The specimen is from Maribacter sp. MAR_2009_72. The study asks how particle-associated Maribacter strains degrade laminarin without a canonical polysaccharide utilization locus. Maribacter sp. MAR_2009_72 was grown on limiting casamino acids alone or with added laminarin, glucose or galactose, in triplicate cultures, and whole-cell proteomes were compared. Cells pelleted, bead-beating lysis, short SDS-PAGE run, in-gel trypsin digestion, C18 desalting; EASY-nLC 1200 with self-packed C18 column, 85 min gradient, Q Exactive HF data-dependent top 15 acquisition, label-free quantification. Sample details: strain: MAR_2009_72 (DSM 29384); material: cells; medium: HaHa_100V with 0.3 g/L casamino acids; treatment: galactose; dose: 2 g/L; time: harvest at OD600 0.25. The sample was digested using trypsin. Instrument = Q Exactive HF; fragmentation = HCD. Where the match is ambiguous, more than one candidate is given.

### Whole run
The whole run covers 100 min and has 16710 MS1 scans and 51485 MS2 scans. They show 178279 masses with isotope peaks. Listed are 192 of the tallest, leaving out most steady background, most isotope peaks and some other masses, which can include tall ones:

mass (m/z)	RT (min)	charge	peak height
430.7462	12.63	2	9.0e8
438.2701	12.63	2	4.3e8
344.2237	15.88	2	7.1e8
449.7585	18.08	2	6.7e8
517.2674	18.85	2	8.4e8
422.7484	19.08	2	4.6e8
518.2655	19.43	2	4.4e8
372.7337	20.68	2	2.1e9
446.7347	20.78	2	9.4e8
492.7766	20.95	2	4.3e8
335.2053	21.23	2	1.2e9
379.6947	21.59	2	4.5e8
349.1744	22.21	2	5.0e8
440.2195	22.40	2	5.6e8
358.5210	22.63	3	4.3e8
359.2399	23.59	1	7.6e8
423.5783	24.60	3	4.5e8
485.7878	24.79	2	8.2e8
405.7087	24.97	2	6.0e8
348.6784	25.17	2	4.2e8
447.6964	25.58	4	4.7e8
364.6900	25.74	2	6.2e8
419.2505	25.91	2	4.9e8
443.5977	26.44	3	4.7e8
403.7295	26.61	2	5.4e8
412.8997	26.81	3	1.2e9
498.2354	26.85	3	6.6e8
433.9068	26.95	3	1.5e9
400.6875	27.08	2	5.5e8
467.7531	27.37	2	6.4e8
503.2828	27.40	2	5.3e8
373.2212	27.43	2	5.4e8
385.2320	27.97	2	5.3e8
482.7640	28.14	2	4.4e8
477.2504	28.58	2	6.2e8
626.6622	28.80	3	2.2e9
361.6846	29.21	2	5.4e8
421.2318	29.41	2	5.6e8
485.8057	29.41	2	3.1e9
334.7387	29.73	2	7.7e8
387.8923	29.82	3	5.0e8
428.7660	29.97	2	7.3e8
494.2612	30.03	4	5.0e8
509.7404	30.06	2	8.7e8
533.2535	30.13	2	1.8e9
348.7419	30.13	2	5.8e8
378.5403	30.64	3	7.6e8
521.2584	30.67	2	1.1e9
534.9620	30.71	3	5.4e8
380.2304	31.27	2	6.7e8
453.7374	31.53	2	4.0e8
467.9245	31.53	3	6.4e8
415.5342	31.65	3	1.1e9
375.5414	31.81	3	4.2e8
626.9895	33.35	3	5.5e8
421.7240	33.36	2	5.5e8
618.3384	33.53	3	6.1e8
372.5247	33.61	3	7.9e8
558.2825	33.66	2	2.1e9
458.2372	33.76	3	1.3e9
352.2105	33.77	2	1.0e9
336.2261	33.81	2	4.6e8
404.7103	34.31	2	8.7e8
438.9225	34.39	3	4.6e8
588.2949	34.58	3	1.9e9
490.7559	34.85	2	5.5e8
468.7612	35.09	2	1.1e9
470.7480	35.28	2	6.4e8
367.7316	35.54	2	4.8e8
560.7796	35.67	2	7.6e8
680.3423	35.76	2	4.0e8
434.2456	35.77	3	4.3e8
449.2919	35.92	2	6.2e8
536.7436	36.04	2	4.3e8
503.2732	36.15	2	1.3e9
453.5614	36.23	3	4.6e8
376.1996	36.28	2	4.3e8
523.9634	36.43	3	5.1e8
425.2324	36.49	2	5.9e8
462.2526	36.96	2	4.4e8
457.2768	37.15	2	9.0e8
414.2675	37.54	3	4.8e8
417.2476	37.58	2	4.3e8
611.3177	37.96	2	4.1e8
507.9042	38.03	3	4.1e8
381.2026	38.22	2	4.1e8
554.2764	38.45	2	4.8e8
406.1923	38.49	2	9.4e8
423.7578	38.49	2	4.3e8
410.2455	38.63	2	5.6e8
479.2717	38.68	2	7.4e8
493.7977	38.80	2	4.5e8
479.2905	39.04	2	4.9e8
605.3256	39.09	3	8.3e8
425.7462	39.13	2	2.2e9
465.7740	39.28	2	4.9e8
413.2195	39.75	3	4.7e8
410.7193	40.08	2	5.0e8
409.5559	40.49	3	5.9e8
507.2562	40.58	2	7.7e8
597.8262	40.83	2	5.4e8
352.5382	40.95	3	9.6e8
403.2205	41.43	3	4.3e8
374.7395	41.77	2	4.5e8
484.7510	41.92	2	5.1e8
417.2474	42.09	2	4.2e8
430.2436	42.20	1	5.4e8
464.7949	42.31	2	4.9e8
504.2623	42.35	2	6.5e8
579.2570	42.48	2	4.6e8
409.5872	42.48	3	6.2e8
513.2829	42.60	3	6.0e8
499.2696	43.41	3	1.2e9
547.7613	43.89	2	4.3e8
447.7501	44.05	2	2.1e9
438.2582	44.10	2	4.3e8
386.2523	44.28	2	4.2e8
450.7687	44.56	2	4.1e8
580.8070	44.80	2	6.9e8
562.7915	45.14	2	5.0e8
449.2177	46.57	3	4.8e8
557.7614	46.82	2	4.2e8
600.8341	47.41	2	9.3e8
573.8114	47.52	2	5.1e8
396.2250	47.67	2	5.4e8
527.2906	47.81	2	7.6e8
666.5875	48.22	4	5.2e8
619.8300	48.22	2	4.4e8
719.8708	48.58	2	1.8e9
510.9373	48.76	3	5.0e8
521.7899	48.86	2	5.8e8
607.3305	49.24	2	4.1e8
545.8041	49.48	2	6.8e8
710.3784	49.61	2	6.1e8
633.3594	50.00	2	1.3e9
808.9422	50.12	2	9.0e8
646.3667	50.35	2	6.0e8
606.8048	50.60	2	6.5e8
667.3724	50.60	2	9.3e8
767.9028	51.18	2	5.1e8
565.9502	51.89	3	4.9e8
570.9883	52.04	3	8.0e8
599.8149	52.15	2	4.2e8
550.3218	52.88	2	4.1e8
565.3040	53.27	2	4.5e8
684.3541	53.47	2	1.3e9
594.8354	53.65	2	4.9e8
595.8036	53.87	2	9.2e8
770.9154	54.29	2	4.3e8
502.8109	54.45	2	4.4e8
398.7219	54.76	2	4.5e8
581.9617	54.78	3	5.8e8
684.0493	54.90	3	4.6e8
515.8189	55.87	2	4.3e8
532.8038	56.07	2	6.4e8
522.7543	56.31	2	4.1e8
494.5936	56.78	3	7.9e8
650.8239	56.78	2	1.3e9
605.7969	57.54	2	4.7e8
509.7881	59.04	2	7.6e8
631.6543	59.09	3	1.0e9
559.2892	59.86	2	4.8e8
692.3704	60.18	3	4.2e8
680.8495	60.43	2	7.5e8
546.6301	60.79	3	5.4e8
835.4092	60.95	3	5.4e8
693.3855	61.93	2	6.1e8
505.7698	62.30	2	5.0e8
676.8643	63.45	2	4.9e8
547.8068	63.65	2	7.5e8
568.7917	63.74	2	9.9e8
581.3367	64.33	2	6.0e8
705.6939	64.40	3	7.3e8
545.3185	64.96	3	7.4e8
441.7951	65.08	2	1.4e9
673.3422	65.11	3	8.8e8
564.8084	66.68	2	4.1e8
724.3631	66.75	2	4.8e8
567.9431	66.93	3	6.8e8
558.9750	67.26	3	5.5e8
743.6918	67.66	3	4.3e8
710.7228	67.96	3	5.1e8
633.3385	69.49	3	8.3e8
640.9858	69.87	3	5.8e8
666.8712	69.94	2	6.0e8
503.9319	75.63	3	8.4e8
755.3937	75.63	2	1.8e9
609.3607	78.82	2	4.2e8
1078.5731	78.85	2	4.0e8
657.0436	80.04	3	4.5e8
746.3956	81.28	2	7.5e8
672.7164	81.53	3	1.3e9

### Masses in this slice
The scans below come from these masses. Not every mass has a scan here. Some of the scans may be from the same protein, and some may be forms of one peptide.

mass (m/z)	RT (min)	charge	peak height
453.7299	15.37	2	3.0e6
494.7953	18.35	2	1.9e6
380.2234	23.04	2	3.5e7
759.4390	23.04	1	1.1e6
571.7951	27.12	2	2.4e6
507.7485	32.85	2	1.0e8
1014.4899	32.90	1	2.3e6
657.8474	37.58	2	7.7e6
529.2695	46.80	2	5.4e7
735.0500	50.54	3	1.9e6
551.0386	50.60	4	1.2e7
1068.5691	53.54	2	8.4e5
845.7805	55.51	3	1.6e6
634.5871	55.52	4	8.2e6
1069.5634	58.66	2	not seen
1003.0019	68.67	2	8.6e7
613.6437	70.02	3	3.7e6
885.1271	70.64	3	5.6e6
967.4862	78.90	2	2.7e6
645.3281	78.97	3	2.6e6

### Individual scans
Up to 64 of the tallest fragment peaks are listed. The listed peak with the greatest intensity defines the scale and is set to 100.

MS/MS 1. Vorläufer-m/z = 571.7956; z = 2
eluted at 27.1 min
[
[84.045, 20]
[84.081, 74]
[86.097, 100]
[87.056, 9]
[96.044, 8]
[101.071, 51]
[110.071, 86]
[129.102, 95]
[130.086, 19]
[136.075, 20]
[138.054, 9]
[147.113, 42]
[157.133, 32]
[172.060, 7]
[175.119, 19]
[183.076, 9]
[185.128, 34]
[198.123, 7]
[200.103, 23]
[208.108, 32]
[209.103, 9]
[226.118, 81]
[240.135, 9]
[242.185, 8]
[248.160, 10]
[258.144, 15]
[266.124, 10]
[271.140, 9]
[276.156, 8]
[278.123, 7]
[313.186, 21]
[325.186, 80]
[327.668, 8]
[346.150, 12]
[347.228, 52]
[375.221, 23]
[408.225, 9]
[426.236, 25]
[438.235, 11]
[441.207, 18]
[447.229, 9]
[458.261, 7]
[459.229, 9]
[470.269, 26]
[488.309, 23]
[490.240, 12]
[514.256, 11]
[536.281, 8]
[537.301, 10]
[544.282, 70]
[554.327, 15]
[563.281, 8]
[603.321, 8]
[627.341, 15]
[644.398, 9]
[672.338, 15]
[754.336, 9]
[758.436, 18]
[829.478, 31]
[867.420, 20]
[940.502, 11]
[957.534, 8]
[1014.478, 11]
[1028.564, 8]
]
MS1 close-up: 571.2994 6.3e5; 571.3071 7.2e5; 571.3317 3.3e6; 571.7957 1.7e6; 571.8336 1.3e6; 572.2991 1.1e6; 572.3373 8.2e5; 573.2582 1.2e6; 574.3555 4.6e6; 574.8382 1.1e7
Annotation:
- y1, 147.113
- y4, 438.235
- y7, 754.336
- y8, 867.420
- y1-H2O, 129.102
- y1-NH3, 130.086
- p-NH3++, 563.281
- immonium K-NH3, 84.081
- immonium L/I, 86.097
- immonium N, 87.056
- immonium Y, 136.075
Sequences that fit: {"KFLDNSGYAK": 0.99}
From: Stress responsive A/B Barrel Domain (SAMN05192545_2936, A0ABY0UTS8, Maribacter dokdonensis)

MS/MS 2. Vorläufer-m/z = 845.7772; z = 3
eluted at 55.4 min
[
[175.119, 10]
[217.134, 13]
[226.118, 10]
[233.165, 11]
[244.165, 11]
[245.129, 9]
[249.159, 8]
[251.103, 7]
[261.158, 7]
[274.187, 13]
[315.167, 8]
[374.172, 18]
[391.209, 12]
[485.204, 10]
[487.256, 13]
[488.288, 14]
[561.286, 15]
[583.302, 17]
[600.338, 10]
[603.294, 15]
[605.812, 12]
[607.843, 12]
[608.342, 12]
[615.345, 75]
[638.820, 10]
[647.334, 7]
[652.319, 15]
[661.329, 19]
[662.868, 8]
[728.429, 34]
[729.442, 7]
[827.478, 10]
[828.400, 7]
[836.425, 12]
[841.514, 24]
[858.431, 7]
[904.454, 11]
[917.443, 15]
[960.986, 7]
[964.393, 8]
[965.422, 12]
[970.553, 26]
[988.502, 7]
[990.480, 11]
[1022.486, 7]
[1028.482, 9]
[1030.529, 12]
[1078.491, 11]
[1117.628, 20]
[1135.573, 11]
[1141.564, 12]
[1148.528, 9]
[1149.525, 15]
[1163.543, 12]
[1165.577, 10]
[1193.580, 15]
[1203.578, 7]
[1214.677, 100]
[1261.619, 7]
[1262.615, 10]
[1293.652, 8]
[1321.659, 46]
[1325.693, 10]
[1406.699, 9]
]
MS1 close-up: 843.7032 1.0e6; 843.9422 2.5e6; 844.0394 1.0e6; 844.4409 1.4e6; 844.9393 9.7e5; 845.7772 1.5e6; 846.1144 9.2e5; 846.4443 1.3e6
Annotation:
- y6, 615.345
- y7, 728.429
- y8, 841.514
- y9, 970.553
- y10, 1117.628
- y11, 1214.677
- y11++, 607.843
- b3, 391.209
- b5, 603.294
- b8, 917.443
- b9, 1030.529
- b11, 1321.659
- b11++, 661.329
- b15++, 904.454
- b16++, 960.986
- y12-H2O++, 662.868
- b11-H2O++, 652.319
- a11, 1293.652
- int(PF-CO), 217.134
- int(QP), 226.118
- int(PF), 245.129
- int(KGE), 315.167
- int(PFE), 374.172
- int(PFEI), 487.256
- int(PFEIL), 600.338
- y11++ M+1, 608.342
Sequences that fit: {"YARPDKGELYQPFEILPQATAK": 0.99}

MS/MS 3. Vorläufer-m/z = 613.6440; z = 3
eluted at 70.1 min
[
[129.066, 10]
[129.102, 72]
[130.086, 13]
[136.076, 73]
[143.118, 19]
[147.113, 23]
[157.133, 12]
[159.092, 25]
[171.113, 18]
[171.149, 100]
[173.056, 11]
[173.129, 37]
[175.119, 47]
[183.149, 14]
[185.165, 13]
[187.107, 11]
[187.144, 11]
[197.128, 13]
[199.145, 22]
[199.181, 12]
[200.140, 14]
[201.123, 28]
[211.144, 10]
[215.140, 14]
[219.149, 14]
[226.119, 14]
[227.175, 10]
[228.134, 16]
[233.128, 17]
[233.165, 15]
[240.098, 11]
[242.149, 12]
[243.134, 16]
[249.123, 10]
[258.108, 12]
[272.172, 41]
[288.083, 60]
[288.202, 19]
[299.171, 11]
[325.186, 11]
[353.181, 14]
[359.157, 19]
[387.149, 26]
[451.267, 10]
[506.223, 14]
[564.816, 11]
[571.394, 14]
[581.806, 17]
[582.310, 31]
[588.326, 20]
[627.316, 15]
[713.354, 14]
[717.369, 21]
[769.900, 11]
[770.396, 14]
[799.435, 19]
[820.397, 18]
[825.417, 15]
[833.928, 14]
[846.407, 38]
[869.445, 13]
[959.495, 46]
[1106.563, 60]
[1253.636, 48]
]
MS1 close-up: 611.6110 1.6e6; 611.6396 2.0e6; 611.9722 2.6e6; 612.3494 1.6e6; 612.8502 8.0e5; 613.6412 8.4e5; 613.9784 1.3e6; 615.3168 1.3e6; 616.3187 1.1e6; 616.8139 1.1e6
Annotation:
- y1, 175.119
- y2, 288.202
- y3, 451.267
- y4, 588.326
- y5, 717.369
- y6, 846.407
- y7, 959.495
- y8, 1106.563
- y9, 1253.636
- y9++, 627.316
- y13++, 820.397
- b2, 199.145
- b4-H2O, 353.181
- a2, 171.149
- int(N[Deamidated]GD), 288.083
- int(VN[Deamidated]GD), 387.149
- immonium Y, 136.076
Sequences that fit: {"VVN[Deamidated]GDVFFLEEHYLR via the M+1 peak": 0.90}

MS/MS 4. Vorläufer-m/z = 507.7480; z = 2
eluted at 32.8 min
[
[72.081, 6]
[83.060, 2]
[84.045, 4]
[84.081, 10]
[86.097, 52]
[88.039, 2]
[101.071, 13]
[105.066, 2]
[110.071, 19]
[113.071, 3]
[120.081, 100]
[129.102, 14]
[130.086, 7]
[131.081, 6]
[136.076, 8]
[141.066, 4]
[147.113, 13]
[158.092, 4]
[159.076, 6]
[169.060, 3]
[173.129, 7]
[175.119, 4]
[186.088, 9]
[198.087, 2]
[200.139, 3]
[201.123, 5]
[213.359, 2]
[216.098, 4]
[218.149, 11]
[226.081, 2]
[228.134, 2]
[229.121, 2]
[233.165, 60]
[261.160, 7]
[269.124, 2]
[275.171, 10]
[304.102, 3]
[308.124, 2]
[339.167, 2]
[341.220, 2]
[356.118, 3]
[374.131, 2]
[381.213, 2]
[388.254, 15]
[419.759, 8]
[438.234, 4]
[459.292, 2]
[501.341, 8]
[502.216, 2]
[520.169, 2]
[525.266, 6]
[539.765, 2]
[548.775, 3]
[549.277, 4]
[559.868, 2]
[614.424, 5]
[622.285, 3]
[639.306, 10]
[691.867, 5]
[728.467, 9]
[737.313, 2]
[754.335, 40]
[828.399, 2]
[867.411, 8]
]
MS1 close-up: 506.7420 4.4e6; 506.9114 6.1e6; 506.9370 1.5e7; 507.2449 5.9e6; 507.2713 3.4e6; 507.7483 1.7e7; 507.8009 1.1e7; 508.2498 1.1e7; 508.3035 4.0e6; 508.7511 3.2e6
Against scan 1, this peptide measures about 128.10 Da lighter. Recurring here: scan 1's y1, y4, y7 and y8.
Annotation:
- y1, 147.113
- y2, 218.149
- y3, 381.213
- y4, 438.234
- y5, 525.266
- y6, 639.306
- y7, 754.335
- y8, 867.411
- b2, 261.160
- y1-H2O, 129.102
- y1-NH3, 130.086
- y2-H2O, 200.139
- y2-NH3, 201.123
- y6-NH3, 622.285
- y7-NH3, 737.313
- a2, 233.165
- int(SGY), 308.124
- int(DNSG), 374.131
- immonium K-NH3, 84.081
- immonium L/I, 86.097
- immonium D, 88.039
- immonium F, 120.081
- immonium Y, 136.076
Sequences that fit: {"FLDNSGYAK": 0.99}
From: Stress responsive A/B Barrel Domain (SAMN05192545_2936, A0ABY0UTS8, Maribacter dokdonensis)

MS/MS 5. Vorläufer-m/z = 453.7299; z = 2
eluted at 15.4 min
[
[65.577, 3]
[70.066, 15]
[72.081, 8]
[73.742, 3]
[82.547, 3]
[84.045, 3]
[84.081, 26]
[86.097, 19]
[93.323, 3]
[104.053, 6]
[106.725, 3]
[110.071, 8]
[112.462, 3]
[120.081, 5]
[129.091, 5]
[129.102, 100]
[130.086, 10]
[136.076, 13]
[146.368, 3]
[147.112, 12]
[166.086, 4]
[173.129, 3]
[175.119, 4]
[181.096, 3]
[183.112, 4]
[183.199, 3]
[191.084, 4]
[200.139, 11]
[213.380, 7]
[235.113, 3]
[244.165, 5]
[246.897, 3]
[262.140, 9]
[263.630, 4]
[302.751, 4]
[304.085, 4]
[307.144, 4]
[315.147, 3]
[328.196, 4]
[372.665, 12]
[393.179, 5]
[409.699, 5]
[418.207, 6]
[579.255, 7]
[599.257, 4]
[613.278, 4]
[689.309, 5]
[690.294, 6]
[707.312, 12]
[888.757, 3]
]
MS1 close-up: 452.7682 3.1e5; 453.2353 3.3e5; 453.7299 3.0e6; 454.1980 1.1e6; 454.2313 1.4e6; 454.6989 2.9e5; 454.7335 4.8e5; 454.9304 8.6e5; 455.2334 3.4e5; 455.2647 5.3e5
Annotation:
- y1, 147.112
- y2, 262.140
- y3, 393.179
- y4, 579.255
- y5, 707.312
- y6++, 418.207
- b2, 200.139
- b3, 328.196
- y1-H2O, 129.102
- y1-NH3, 130.086
- y5-H2O, 689.309
- y5-NH3, 690.294
- y6-NH3++, 409.699
- b2-NH3, 183.112
- immonium Q-NH3, 84.045
- immonium K-NH3, 84.081
- immonium M, 104.053
Sequences that fit: {"AKQWMDK": 0.99}

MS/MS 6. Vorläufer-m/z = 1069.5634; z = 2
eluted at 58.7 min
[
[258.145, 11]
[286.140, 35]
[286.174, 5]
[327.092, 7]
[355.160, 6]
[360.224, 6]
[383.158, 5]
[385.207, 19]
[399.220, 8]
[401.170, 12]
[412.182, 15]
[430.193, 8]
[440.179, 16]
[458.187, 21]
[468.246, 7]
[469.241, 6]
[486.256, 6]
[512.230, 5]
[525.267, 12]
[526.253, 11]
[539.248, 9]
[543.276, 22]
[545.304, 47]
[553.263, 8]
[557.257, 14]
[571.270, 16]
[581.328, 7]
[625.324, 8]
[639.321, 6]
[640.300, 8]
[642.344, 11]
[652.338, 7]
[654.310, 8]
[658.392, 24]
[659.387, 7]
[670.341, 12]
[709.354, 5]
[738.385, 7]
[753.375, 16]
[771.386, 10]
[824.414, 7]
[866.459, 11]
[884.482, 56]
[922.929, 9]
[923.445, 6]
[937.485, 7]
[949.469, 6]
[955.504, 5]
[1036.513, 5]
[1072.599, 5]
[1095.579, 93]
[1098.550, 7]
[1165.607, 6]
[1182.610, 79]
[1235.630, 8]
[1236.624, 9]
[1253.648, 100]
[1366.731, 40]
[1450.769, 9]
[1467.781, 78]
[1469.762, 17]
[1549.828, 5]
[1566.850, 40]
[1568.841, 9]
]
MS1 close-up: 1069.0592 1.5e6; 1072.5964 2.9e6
Annotation:
- y3, 360.224
- y5, 545.304
- y6, 658.392
- y10, 1095.579
- y11, 1182.610
- y13, 1366.731
- y14, 1467.781
- y15, 1566.850
- b3, 286.140
- b4, 401.170
- b5, 458.187
- b6, 571.270
- b7, 670.341
- b8, 771.386
- b9, 884.482
- b10, 955.504
- b13, 1253.648
- y14-NH3, 1450.769
- y15-NH3, 1549.828
- b4-H2O, 383.158
- b5-H2O, 440.179
- b6-H2O, 553.263
- b7-H2O, 652.338
- b8-H2O, 753.375
- b9-H2O, 866.459
- b13-H2O, 1235.630
- b13-NH3, 1236.624
- a3, 258.145
- a5, 430.193
- a6, 543.276
- a7, 642.344
- int(TIA), 286.174
- int(N[Deamidated]GIV), 385.207
- int(PEIGQ), 525.267
Sequences that fit: {"IGDN[Deamidated]GIVTIASPNPEIGQNVK via the M+1 peak": 0.90}

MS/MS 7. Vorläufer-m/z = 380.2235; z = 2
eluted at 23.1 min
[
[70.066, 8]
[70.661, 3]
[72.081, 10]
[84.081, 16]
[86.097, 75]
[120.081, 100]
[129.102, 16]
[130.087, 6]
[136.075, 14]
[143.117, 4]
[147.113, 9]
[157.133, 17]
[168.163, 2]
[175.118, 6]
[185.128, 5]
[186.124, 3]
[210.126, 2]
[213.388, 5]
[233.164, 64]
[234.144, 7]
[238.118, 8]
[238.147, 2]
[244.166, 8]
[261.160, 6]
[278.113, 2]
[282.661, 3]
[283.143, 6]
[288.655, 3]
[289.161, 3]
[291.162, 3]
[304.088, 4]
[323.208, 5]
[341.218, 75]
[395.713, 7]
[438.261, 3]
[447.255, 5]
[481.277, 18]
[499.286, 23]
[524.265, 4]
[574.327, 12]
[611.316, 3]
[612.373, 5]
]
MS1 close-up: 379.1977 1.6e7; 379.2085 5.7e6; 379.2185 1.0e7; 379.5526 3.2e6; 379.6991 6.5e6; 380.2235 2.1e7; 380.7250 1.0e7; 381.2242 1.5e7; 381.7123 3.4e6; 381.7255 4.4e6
Annotation:
- y1, 147.113
- y2, 244.166
- y3, 341.218
- y5, 499.286
- y6, 612.373
- b2, 261.160
- y1-H2O, 129.102
- y1-NH3, 130.087
- y3-H2O, 323.208
- y5-H2O, 481.277
- a2, 233.164
- immonium P, 70.066
- immonium K-NH3, 84.081
- immonium L/I, 86.097
- immonium F, 120.081
Sequences that fit: {"FIGTPPK": 0.85, "another sequence or form": 0.15}
From: Stress responsive A/B Barrel Domain (SAMN05192545_2936, A0ABY0UTS8, Maribacter dokdonensis)

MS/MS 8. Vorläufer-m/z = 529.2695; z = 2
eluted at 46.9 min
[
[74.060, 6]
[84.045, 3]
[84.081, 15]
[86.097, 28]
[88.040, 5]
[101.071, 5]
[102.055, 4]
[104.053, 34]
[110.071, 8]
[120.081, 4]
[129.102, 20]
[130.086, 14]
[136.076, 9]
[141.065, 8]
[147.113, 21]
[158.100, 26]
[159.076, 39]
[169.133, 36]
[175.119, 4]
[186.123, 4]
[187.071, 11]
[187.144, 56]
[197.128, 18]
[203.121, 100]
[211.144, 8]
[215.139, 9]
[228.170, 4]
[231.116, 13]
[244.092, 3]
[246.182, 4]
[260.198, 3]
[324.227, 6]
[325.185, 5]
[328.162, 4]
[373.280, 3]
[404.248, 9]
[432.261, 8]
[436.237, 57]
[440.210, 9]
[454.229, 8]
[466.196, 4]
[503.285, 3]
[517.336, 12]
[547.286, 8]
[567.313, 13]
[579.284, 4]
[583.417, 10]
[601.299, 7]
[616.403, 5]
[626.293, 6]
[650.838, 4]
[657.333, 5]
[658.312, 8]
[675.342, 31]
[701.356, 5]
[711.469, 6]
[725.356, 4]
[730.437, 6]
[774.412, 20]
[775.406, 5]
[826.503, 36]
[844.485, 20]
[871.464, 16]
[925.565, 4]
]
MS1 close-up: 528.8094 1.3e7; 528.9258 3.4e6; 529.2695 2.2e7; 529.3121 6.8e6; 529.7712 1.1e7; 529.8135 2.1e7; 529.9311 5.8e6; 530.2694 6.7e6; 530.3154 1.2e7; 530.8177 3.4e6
Annotation:
- y1, 147.113
- y2, 246.182
- y3, 432.261
- y4, 547.286
- y5, 675.342
- y6, 774.412
- y7, 871.464
- y7++, 436.237
- b2, 187.071
- y1-H2O, 129.102
- y1-NH3, 130.086
- y2-H2O, 228.170
- y5-H2O, 657.333
- y5-NH3, 658.312
- a1, 88.040
- a2, 159.076
- int(PVQ), 325.185
- int(PVQD), 440.210
- int(PVQDW), 626.293
- int(PVQDWV), 725.356
- immonium Q-NH3, 84.045
- immonium K-NH3, 84.081
- immonium Q, 101.071
Sequences that fit: {"DAPVQDWVK": 0.99}
Probably mixed in: TLNNVLSLGK [z=2] - b2 215.139, y4 404.248, y5 517.336, y6 616.403, y8 844.485

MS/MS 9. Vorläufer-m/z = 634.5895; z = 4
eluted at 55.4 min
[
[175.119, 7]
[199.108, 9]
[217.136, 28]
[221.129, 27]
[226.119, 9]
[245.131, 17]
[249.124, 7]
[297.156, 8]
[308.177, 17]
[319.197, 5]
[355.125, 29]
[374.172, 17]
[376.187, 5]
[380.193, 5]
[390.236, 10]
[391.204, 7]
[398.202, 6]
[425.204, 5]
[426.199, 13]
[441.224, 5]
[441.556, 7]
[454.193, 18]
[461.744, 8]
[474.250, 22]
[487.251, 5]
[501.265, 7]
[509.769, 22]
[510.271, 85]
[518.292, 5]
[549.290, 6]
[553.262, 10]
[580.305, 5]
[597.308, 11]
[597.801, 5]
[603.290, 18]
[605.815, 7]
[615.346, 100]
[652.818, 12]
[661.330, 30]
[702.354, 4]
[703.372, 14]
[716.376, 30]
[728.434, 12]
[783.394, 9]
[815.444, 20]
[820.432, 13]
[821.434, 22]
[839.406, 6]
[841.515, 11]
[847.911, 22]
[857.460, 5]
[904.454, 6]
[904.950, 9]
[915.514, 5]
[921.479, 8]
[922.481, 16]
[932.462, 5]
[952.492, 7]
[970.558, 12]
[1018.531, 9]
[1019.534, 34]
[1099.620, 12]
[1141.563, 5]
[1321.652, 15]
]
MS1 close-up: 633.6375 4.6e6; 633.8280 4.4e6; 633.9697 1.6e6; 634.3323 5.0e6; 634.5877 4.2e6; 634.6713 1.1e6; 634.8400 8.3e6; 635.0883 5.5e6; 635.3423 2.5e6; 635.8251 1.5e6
Same neutral mass as scan 2, in a different charge state and at about the same time. Shared peaks include that scan's b5, b11, b11++, b15++, y6, y7, y8 and y9.
Annotation:
- y3, 319.197
- y4, 390.236
- y5, 518.292
- y6, 615.346
- y6++, 308.177
- y7, 728.434
- y8, 841.515
- y9, 970.558
- b3, 391.204
- b5, 603.290
- b10++, 597.308
- b11, 1321.652
- b11++, 661.330
- b11+++, 441.224
- b13++, 783.394
- b14++, 847.911
- b15++, 904.454
- y5-NH3, 501.265
- y10-H2O, 1099.620
- b11-NH3++, 652.818
- b14-NH3++, 839.406
- b16-NH3++, 952.492
- int(PQA), 297.156
- int(PFE), 374.172
- int(PDKG), 398.202
- b11+++ M+1, 441.556
- b15++ M+1, 904.950
Sequences that fit: {"YARPDKGELYQPFEILPQATAK": 0.99}

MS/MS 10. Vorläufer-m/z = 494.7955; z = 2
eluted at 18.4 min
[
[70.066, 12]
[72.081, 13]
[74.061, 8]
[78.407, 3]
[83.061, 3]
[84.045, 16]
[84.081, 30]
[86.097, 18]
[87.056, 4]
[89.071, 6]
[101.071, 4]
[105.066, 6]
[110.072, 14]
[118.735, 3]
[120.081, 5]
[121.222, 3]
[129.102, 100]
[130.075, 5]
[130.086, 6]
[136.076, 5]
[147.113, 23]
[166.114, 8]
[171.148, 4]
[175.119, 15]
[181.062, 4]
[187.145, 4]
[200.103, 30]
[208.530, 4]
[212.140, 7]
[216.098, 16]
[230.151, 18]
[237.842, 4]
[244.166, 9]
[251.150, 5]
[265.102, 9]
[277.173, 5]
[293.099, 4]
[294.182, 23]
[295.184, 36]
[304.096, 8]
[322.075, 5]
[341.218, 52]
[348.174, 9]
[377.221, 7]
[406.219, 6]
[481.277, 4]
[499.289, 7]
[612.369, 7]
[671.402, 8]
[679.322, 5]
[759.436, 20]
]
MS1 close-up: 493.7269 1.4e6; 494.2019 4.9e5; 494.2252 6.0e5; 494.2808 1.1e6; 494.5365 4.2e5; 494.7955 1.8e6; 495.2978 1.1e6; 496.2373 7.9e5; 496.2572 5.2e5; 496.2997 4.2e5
Against scan 7, this peptide measures about 229.14 Da heavier. Shared peaks include scan 7's y1, y2, y3, y5 and y6.
Annotation:
- y1, 147.113
- y2, 244.166
- y3, 341.218
- y5, 499.289
- y6, 612.369
- y7, 759.436
- b2, 230.151
- b3, 377.221
- y1-H2O, 129.102
- y1-NH3, 130.086
- y5-H2O, 481.277
- b2-H2O, 212.140
- a1, 74.061
- immonium P, 70.066
- immonium K-NH3, 84.081
- immonium L/I, 86.097
- immonium F, 120.081
Sequences that fit: {"TKFIGTPPK": 0.99}
From: Stress responsive A/B Barrel Domain (SAMN05192545_2936, A0ABY0UTS8, Maribacter dokdonensis)

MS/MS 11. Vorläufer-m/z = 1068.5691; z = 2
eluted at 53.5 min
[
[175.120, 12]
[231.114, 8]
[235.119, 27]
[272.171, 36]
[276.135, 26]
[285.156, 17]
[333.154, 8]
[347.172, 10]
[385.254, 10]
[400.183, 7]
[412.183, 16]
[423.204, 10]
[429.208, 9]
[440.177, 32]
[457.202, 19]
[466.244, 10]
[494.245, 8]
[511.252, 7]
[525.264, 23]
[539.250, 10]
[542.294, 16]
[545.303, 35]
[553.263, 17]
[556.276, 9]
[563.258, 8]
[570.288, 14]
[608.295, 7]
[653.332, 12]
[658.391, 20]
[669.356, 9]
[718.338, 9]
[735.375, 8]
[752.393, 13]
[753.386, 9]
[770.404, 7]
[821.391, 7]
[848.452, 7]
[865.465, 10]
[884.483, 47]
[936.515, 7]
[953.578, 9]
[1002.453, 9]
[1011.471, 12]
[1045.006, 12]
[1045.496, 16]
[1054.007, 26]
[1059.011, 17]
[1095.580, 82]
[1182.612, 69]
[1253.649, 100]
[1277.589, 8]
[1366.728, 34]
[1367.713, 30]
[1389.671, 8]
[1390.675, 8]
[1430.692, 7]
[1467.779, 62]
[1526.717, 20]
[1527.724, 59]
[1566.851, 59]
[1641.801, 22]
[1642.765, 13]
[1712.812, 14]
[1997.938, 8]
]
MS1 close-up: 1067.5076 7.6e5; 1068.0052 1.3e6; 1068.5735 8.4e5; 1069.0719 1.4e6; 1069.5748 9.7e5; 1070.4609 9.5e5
Annotation:
- y5, 545.303
- y6, 658.391
- y8, 884.483
- y10, 1095.580
- y11, 1182.612
- y12, 1253.649
- y13, 1366.728
- y14, 1467.779
- y15, 1566.851
- b4, 400.183
- b5, 457.202
- b6, 570.288
- b7, 669.356
- b8, 770.404
- b5-NH3, 440.177
- b6-NH3, 553.263
- b8-H2O, 752.393
- b10-H2O, 936.515
- a5, 429.208
- a6, 542.294
- int(NGI), 285.156
- int(PEIGQ), 525.264
Sequences that fit: {"IGDNGIVTIASPNPEIGQNVK": 0.99}

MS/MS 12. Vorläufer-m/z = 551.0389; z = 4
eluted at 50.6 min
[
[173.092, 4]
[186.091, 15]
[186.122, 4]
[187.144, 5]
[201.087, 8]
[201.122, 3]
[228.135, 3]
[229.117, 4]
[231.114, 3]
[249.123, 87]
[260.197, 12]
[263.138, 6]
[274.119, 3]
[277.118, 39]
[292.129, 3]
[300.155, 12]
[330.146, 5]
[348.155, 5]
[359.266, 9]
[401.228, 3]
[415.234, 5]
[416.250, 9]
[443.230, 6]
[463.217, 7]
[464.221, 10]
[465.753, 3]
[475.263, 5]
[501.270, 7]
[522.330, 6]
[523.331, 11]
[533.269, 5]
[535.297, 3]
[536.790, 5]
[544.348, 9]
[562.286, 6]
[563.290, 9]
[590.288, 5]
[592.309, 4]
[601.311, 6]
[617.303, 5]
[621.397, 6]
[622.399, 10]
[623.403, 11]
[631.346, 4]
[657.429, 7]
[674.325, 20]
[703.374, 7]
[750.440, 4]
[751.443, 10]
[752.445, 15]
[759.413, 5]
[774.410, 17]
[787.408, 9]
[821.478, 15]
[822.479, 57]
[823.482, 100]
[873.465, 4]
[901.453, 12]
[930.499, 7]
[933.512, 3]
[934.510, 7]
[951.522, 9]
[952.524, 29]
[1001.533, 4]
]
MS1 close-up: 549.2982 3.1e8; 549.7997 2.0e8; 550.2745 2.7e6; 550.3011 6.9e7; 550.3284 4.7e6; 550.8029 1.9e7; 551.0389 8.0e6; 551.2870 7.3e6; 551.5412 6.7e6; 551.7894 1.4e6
Annotation:
- y4, 475.263
- y5, 590.288
- y6, 703.374
- y7, 774.410
- y9, 930.499
- y9++, 465.753
- y10, 1001.533
- y10++, 501.270
- y11++, 536.790
- y12++, 601.311
- b3, 401.228
- b5, 617.303
- b6, 674.325
- b7, 787.408
- b8, 901.453
- y2-H2O, 186.122
- y12-H2O++, 592.309
- a7, 759.413
Sequences that fit: {"RPFTDGLNVEAAGVALDDRGK": 0.99}

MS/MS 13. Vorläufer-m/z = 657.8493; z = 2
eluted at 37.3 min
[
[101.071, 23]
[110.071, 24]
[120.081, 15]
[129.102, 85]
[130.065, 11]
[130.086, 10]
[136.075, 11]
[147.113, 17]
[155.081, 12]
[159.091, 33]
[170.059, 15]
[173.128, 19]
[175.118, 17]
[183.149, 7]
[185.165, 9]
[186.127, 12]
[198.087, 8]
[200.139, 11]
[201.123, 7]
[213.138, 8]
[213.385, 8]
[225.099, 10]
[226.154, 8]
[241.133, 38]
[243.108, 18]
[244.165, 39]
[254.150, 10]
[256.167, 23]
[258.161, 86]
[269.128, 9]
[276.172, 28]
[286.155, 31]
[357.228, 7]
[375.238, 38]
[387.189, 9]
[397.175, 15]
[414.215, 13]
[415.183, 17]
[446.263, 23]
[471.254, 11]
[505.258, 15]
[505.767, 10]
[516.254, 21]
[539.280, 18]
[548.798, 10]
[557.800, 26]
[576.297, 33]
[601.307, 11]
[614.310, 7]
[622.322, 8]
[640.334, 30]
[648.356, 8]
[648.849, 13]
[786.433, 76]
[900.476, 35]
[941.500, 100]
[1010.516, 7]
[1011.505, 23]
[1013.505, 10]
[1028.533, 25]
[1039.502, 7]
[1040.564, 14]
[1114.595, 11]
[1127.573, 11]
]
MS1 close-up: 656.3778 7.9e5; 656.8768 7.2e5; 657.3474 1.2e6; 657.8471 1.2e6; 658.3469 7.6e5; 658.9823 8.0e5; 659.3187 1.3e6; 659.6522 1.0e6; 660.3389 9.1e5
Annotation:
- y1, 147.113
- y4, 505.258
- y5, 576.297
- y7, 786.433
- y8, 900.476
- y9, 1028.533
- b2, 286.155
- b3, 414.215
- y1-H2O, 129.102
- y1-NH3, 130.086
- y3-NH3, 387.189
- y9-H2O, 1010.516
- y9-NH3, 1011.505
- y9-H2O++, 505.767
- a2, 258.161
- immonium Q, 101.071
- immonium W, 159.091
Sequences that fit: {"WVQNPIATQEK via the M+1 peak": 0.99}

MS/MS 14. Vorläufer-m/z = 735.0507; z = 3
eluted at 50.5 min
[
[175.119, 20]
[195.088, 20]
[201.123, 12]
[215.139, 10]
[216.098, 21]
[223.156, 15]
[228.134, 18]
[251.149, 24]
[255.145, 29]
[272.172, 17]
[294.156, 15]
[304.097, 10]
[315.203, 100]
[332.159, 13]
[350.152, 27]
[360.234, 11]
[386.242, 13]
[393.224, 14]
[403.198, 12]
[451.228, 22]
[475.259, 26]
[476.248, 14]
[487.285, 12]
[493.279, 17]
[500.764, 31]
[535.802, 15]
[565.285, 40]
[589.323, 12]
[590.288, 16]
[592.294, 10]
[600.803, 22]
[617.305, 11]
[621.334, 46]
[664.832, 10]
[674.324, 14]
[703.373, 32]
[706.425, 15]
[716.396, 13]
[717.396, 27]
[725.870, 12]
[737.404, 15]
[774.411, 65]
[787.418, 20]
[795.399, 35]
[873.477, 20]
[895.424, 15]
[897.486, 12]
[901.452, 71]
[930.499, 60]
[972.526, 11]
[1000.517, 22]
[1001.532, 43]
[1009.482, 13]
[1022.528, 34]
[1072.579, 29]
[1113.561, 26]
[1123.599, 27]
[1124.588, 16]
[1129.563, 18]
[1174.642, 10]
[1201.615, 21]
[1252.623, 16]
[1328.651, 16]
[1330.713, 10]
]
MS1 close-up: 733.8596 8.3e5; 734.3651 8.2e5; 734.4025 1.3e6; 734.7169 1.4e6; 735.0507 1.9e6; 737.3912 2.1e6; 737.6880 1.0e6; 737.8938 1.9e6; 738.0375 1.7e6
Annotation:
- y3, 360.234
- y4, 475.259
- y5, 590.288
- y6, 703.373
- y7, 774.411
- y8, 873.477
- y9, 930.499
- y10, 1001.532
- y11, 1072.579
- y12, 1201.615
- b5, 617.305
- b6, 674.324
- b7, 787.418
- b8, 901.452
- b8++, 451.228
- b9, 1000.517
- b9++, 500.764
- b10, 1129.563
- b10++, 565.285
- b11++, 600.803
- b13, 1328.651
- b13++, 664.832
- b11-NH3++, 592.294
- a9, 972.526
- int(LN), 228.134
Sequences that fit: {"RPFTDGLNVEAAGVALDDRGK via the M+2 peak": 0.99}

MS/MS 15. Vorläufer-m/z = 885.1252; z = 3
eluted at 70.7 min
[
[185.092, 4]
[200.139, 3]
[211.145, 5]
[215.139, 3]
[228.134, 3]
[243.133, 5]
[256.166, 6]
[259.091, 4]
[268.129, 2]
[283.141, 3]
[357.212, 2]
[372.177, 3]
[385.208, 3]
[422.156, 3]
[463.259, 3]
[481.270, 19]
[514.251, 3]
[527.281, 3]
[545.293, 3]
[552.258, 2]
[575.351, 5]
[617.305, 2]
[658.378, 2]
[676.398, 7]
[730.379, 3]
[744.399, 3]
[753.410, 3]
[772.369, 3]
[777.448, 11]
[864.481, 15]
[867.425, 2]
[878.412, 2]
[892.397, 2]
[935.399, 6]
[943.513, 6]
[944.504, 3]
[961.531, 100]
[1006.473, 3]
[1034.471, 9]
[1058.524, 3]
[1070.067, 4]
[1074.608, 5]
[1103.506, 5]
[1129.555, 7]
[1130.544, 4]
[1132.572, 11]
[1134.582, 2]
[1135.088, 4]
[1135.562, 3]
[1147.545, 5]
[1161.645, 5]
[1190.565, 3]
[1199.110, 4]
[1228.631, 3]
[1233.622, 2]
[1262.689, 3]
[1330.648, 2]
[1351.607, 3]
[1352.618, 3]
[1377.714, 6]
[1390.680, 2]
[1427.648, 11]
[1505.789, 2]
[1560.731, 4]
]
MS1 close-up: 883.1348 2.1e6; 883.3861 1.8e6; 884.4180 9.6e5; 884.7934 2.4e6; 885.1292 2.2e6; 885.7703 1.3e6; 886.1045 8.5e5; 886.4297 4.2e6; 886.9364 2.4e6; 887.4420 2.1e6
Annotation:
- y5, 575.351
- y6, 676.398
- y7, 777.448
- y8, 864.481
- y9, 961.531
- y9++, 481.270
- y10, 1074.608
- y11, 1161.645
- y12, 1262.689
- y13, 1377.714
- y14++, 753.410
- y19++, 1070.067
- y20++, 1134.582
- y21++, 1199.110
- b3, 256.166
- b4, 385.208
- b5, 514.251
- b8, 935.399
- b9, 1034.471
- b10, 1147.545
- b12, 1390.680
- y6-H2O, 658.378
- y9-H2O, 943.513
- y9-NH3, 944.504
- y14-H2O++, 744.399
- b10-H2O, 1129.555
- b14-H2O, 1560.731
- a4, 357.212
- a9, 1006.473
- int(PS), 185.092
- int(LP), 211.145
- int(LE-CO), 215.139
- int(LE), 243.133
- int(EE), 259.091
- int(LEE), 372.177
- int(EEY), 422.156
- y20++ M+1, 1135.088
Sequences that fit: {"AALEEYEEVLKDTSLPSTTSTVLR via the M+1 peak": 0.99}

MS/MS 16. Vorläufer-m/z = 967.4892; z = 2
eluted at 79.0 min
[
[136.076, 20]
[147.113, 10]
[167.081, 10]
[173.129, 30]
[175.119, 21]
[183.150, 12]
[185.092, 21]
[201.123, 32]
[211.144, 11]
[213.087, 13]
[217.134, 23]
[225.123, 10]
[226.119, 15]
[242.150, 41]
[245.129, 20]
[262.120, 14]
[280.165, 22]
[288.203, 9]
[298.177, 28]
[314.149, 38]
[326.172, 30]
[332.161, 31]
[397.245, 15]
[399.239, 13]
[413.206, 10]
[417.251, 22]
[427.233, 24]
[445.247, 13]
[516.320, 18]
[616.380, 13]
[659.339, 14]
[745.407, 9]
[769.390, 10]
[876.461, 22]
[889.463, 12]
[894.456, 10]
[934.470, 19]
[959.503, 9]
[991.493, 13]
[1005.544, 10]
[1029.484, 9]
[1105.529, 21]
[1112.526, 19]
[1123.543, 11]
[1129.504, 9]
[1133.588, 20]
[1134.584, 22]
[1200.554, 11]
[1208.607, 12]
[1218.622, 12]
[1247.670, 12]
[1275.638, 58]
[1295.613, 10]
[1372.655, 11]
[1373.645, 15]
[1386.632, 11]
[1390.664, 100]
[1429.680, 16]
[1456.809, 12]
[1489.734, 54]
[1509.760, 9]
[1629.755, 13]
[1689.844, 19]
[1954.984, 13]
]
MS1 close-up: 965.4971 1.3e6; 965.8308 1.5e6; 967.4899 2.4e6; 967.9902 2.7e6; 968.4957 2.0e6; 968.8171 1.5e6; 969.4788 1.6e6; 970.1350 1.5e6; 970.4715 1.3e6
Annotation:
- y1, 175.119
- y2, 288.203
- y5, 616.380
- y7, 876.461
- y8, 991.493
- y9, 1105.529
- y10, 1218.622
- y11, 1275.638
- y12, 1390.664
- y13, 1489.734
- y15, 1689.844
- b2, 245.129
- b3, 332.161
- b4, 445.247
- b6, 659.339
- y12-H2O, 1372.655
- y12-NH3, 1373.645
- b3-H2O, 314.149
- b4-H2O, 427.233
- b15-NH3, 1629.755
- a2, 217.134
- a4, 417.251
- int(PS-H2O), 167.081
- int(SI-CO), 173.129
- int(PS), 185.092
- int(SI), 201.123
- int(PSI-H2O), 280.165
- int(PSI), 298.177
- int(PSIV), 397.245
Sequences that fit: {"FPSIVN[Deamidated]GLNDMENTILR": 0.99}

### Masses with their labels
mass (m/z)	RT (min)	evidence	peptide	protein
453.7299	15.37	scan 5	AKQWMDK	-
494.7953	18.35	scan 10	TKFIGTPPK	Stress responsive A/B Barrel Domain (A0ABY0UTS8)
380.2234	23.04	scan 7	FIGTPPK	Stress responsive A/B Barrel Domain (A0ABY0UTS8)
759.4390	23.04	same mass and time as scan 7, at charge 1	FIGTPPK	Stress responsive A/B Barrel Domain (A0ABY0UTS8)
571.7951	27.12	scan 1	KFLDNSGYAK	Stress responsive A/B Barrel Domain (A0ABY0UTS8)
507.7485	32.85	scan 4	FLDNSGYAK	Stress responsive A/B Barrel Domain (A0ABY0UTS8)
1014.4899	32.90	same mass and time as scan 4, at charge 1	FLDNSGYAK	Stress responsive A/B Barrel Domain (A0ABY0UTS8)
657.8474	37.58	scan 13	WVQNPIATQEK via the M+1 peak	-
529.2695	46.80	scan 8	DAPVQDWVK	-
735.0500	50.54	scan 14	RPFTDGLNVEAAGVALDDRGK via the M+2 peak	-
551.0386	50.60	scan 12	RPFTDGLNVEAAGVALDDRGK	-
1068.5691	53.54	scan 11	IGDNGIVTIASPNPEIGQNVK	-
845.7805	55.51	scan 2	YARPDKGELYQPFEILPQATAK	-
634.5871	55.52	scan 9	YARPDKGELYQPFEILPQATAK	-
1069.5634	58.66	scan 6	IGDN[Deamidated]GIVTIASPNPEIGQNVK via the M+1 peak	-
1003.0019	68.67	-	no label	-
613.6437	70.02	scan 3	VVN[Deamidated]GDVFFLEEHYLR via the M+1 peak	-
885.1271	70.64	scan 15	AALEEYEEVLKDTSLPSTTSTVLR via the M+1 peak	-
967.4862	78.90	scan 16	FPSIVN[Deamidated]GLNDMENTILR	-
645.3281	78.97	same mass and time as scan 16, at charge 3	FPSIVN[Deamidated]GLNDMENTILR	-

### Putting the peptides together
- Scans 1, 4, 7 and 10: 4 peptides of Stress responsive A/B Barrel Domain (SAMN05192545_2936, A0ABY0UTS8, Maribacter dokdonensis). These scans cover residues 62-80 of its 135 residues.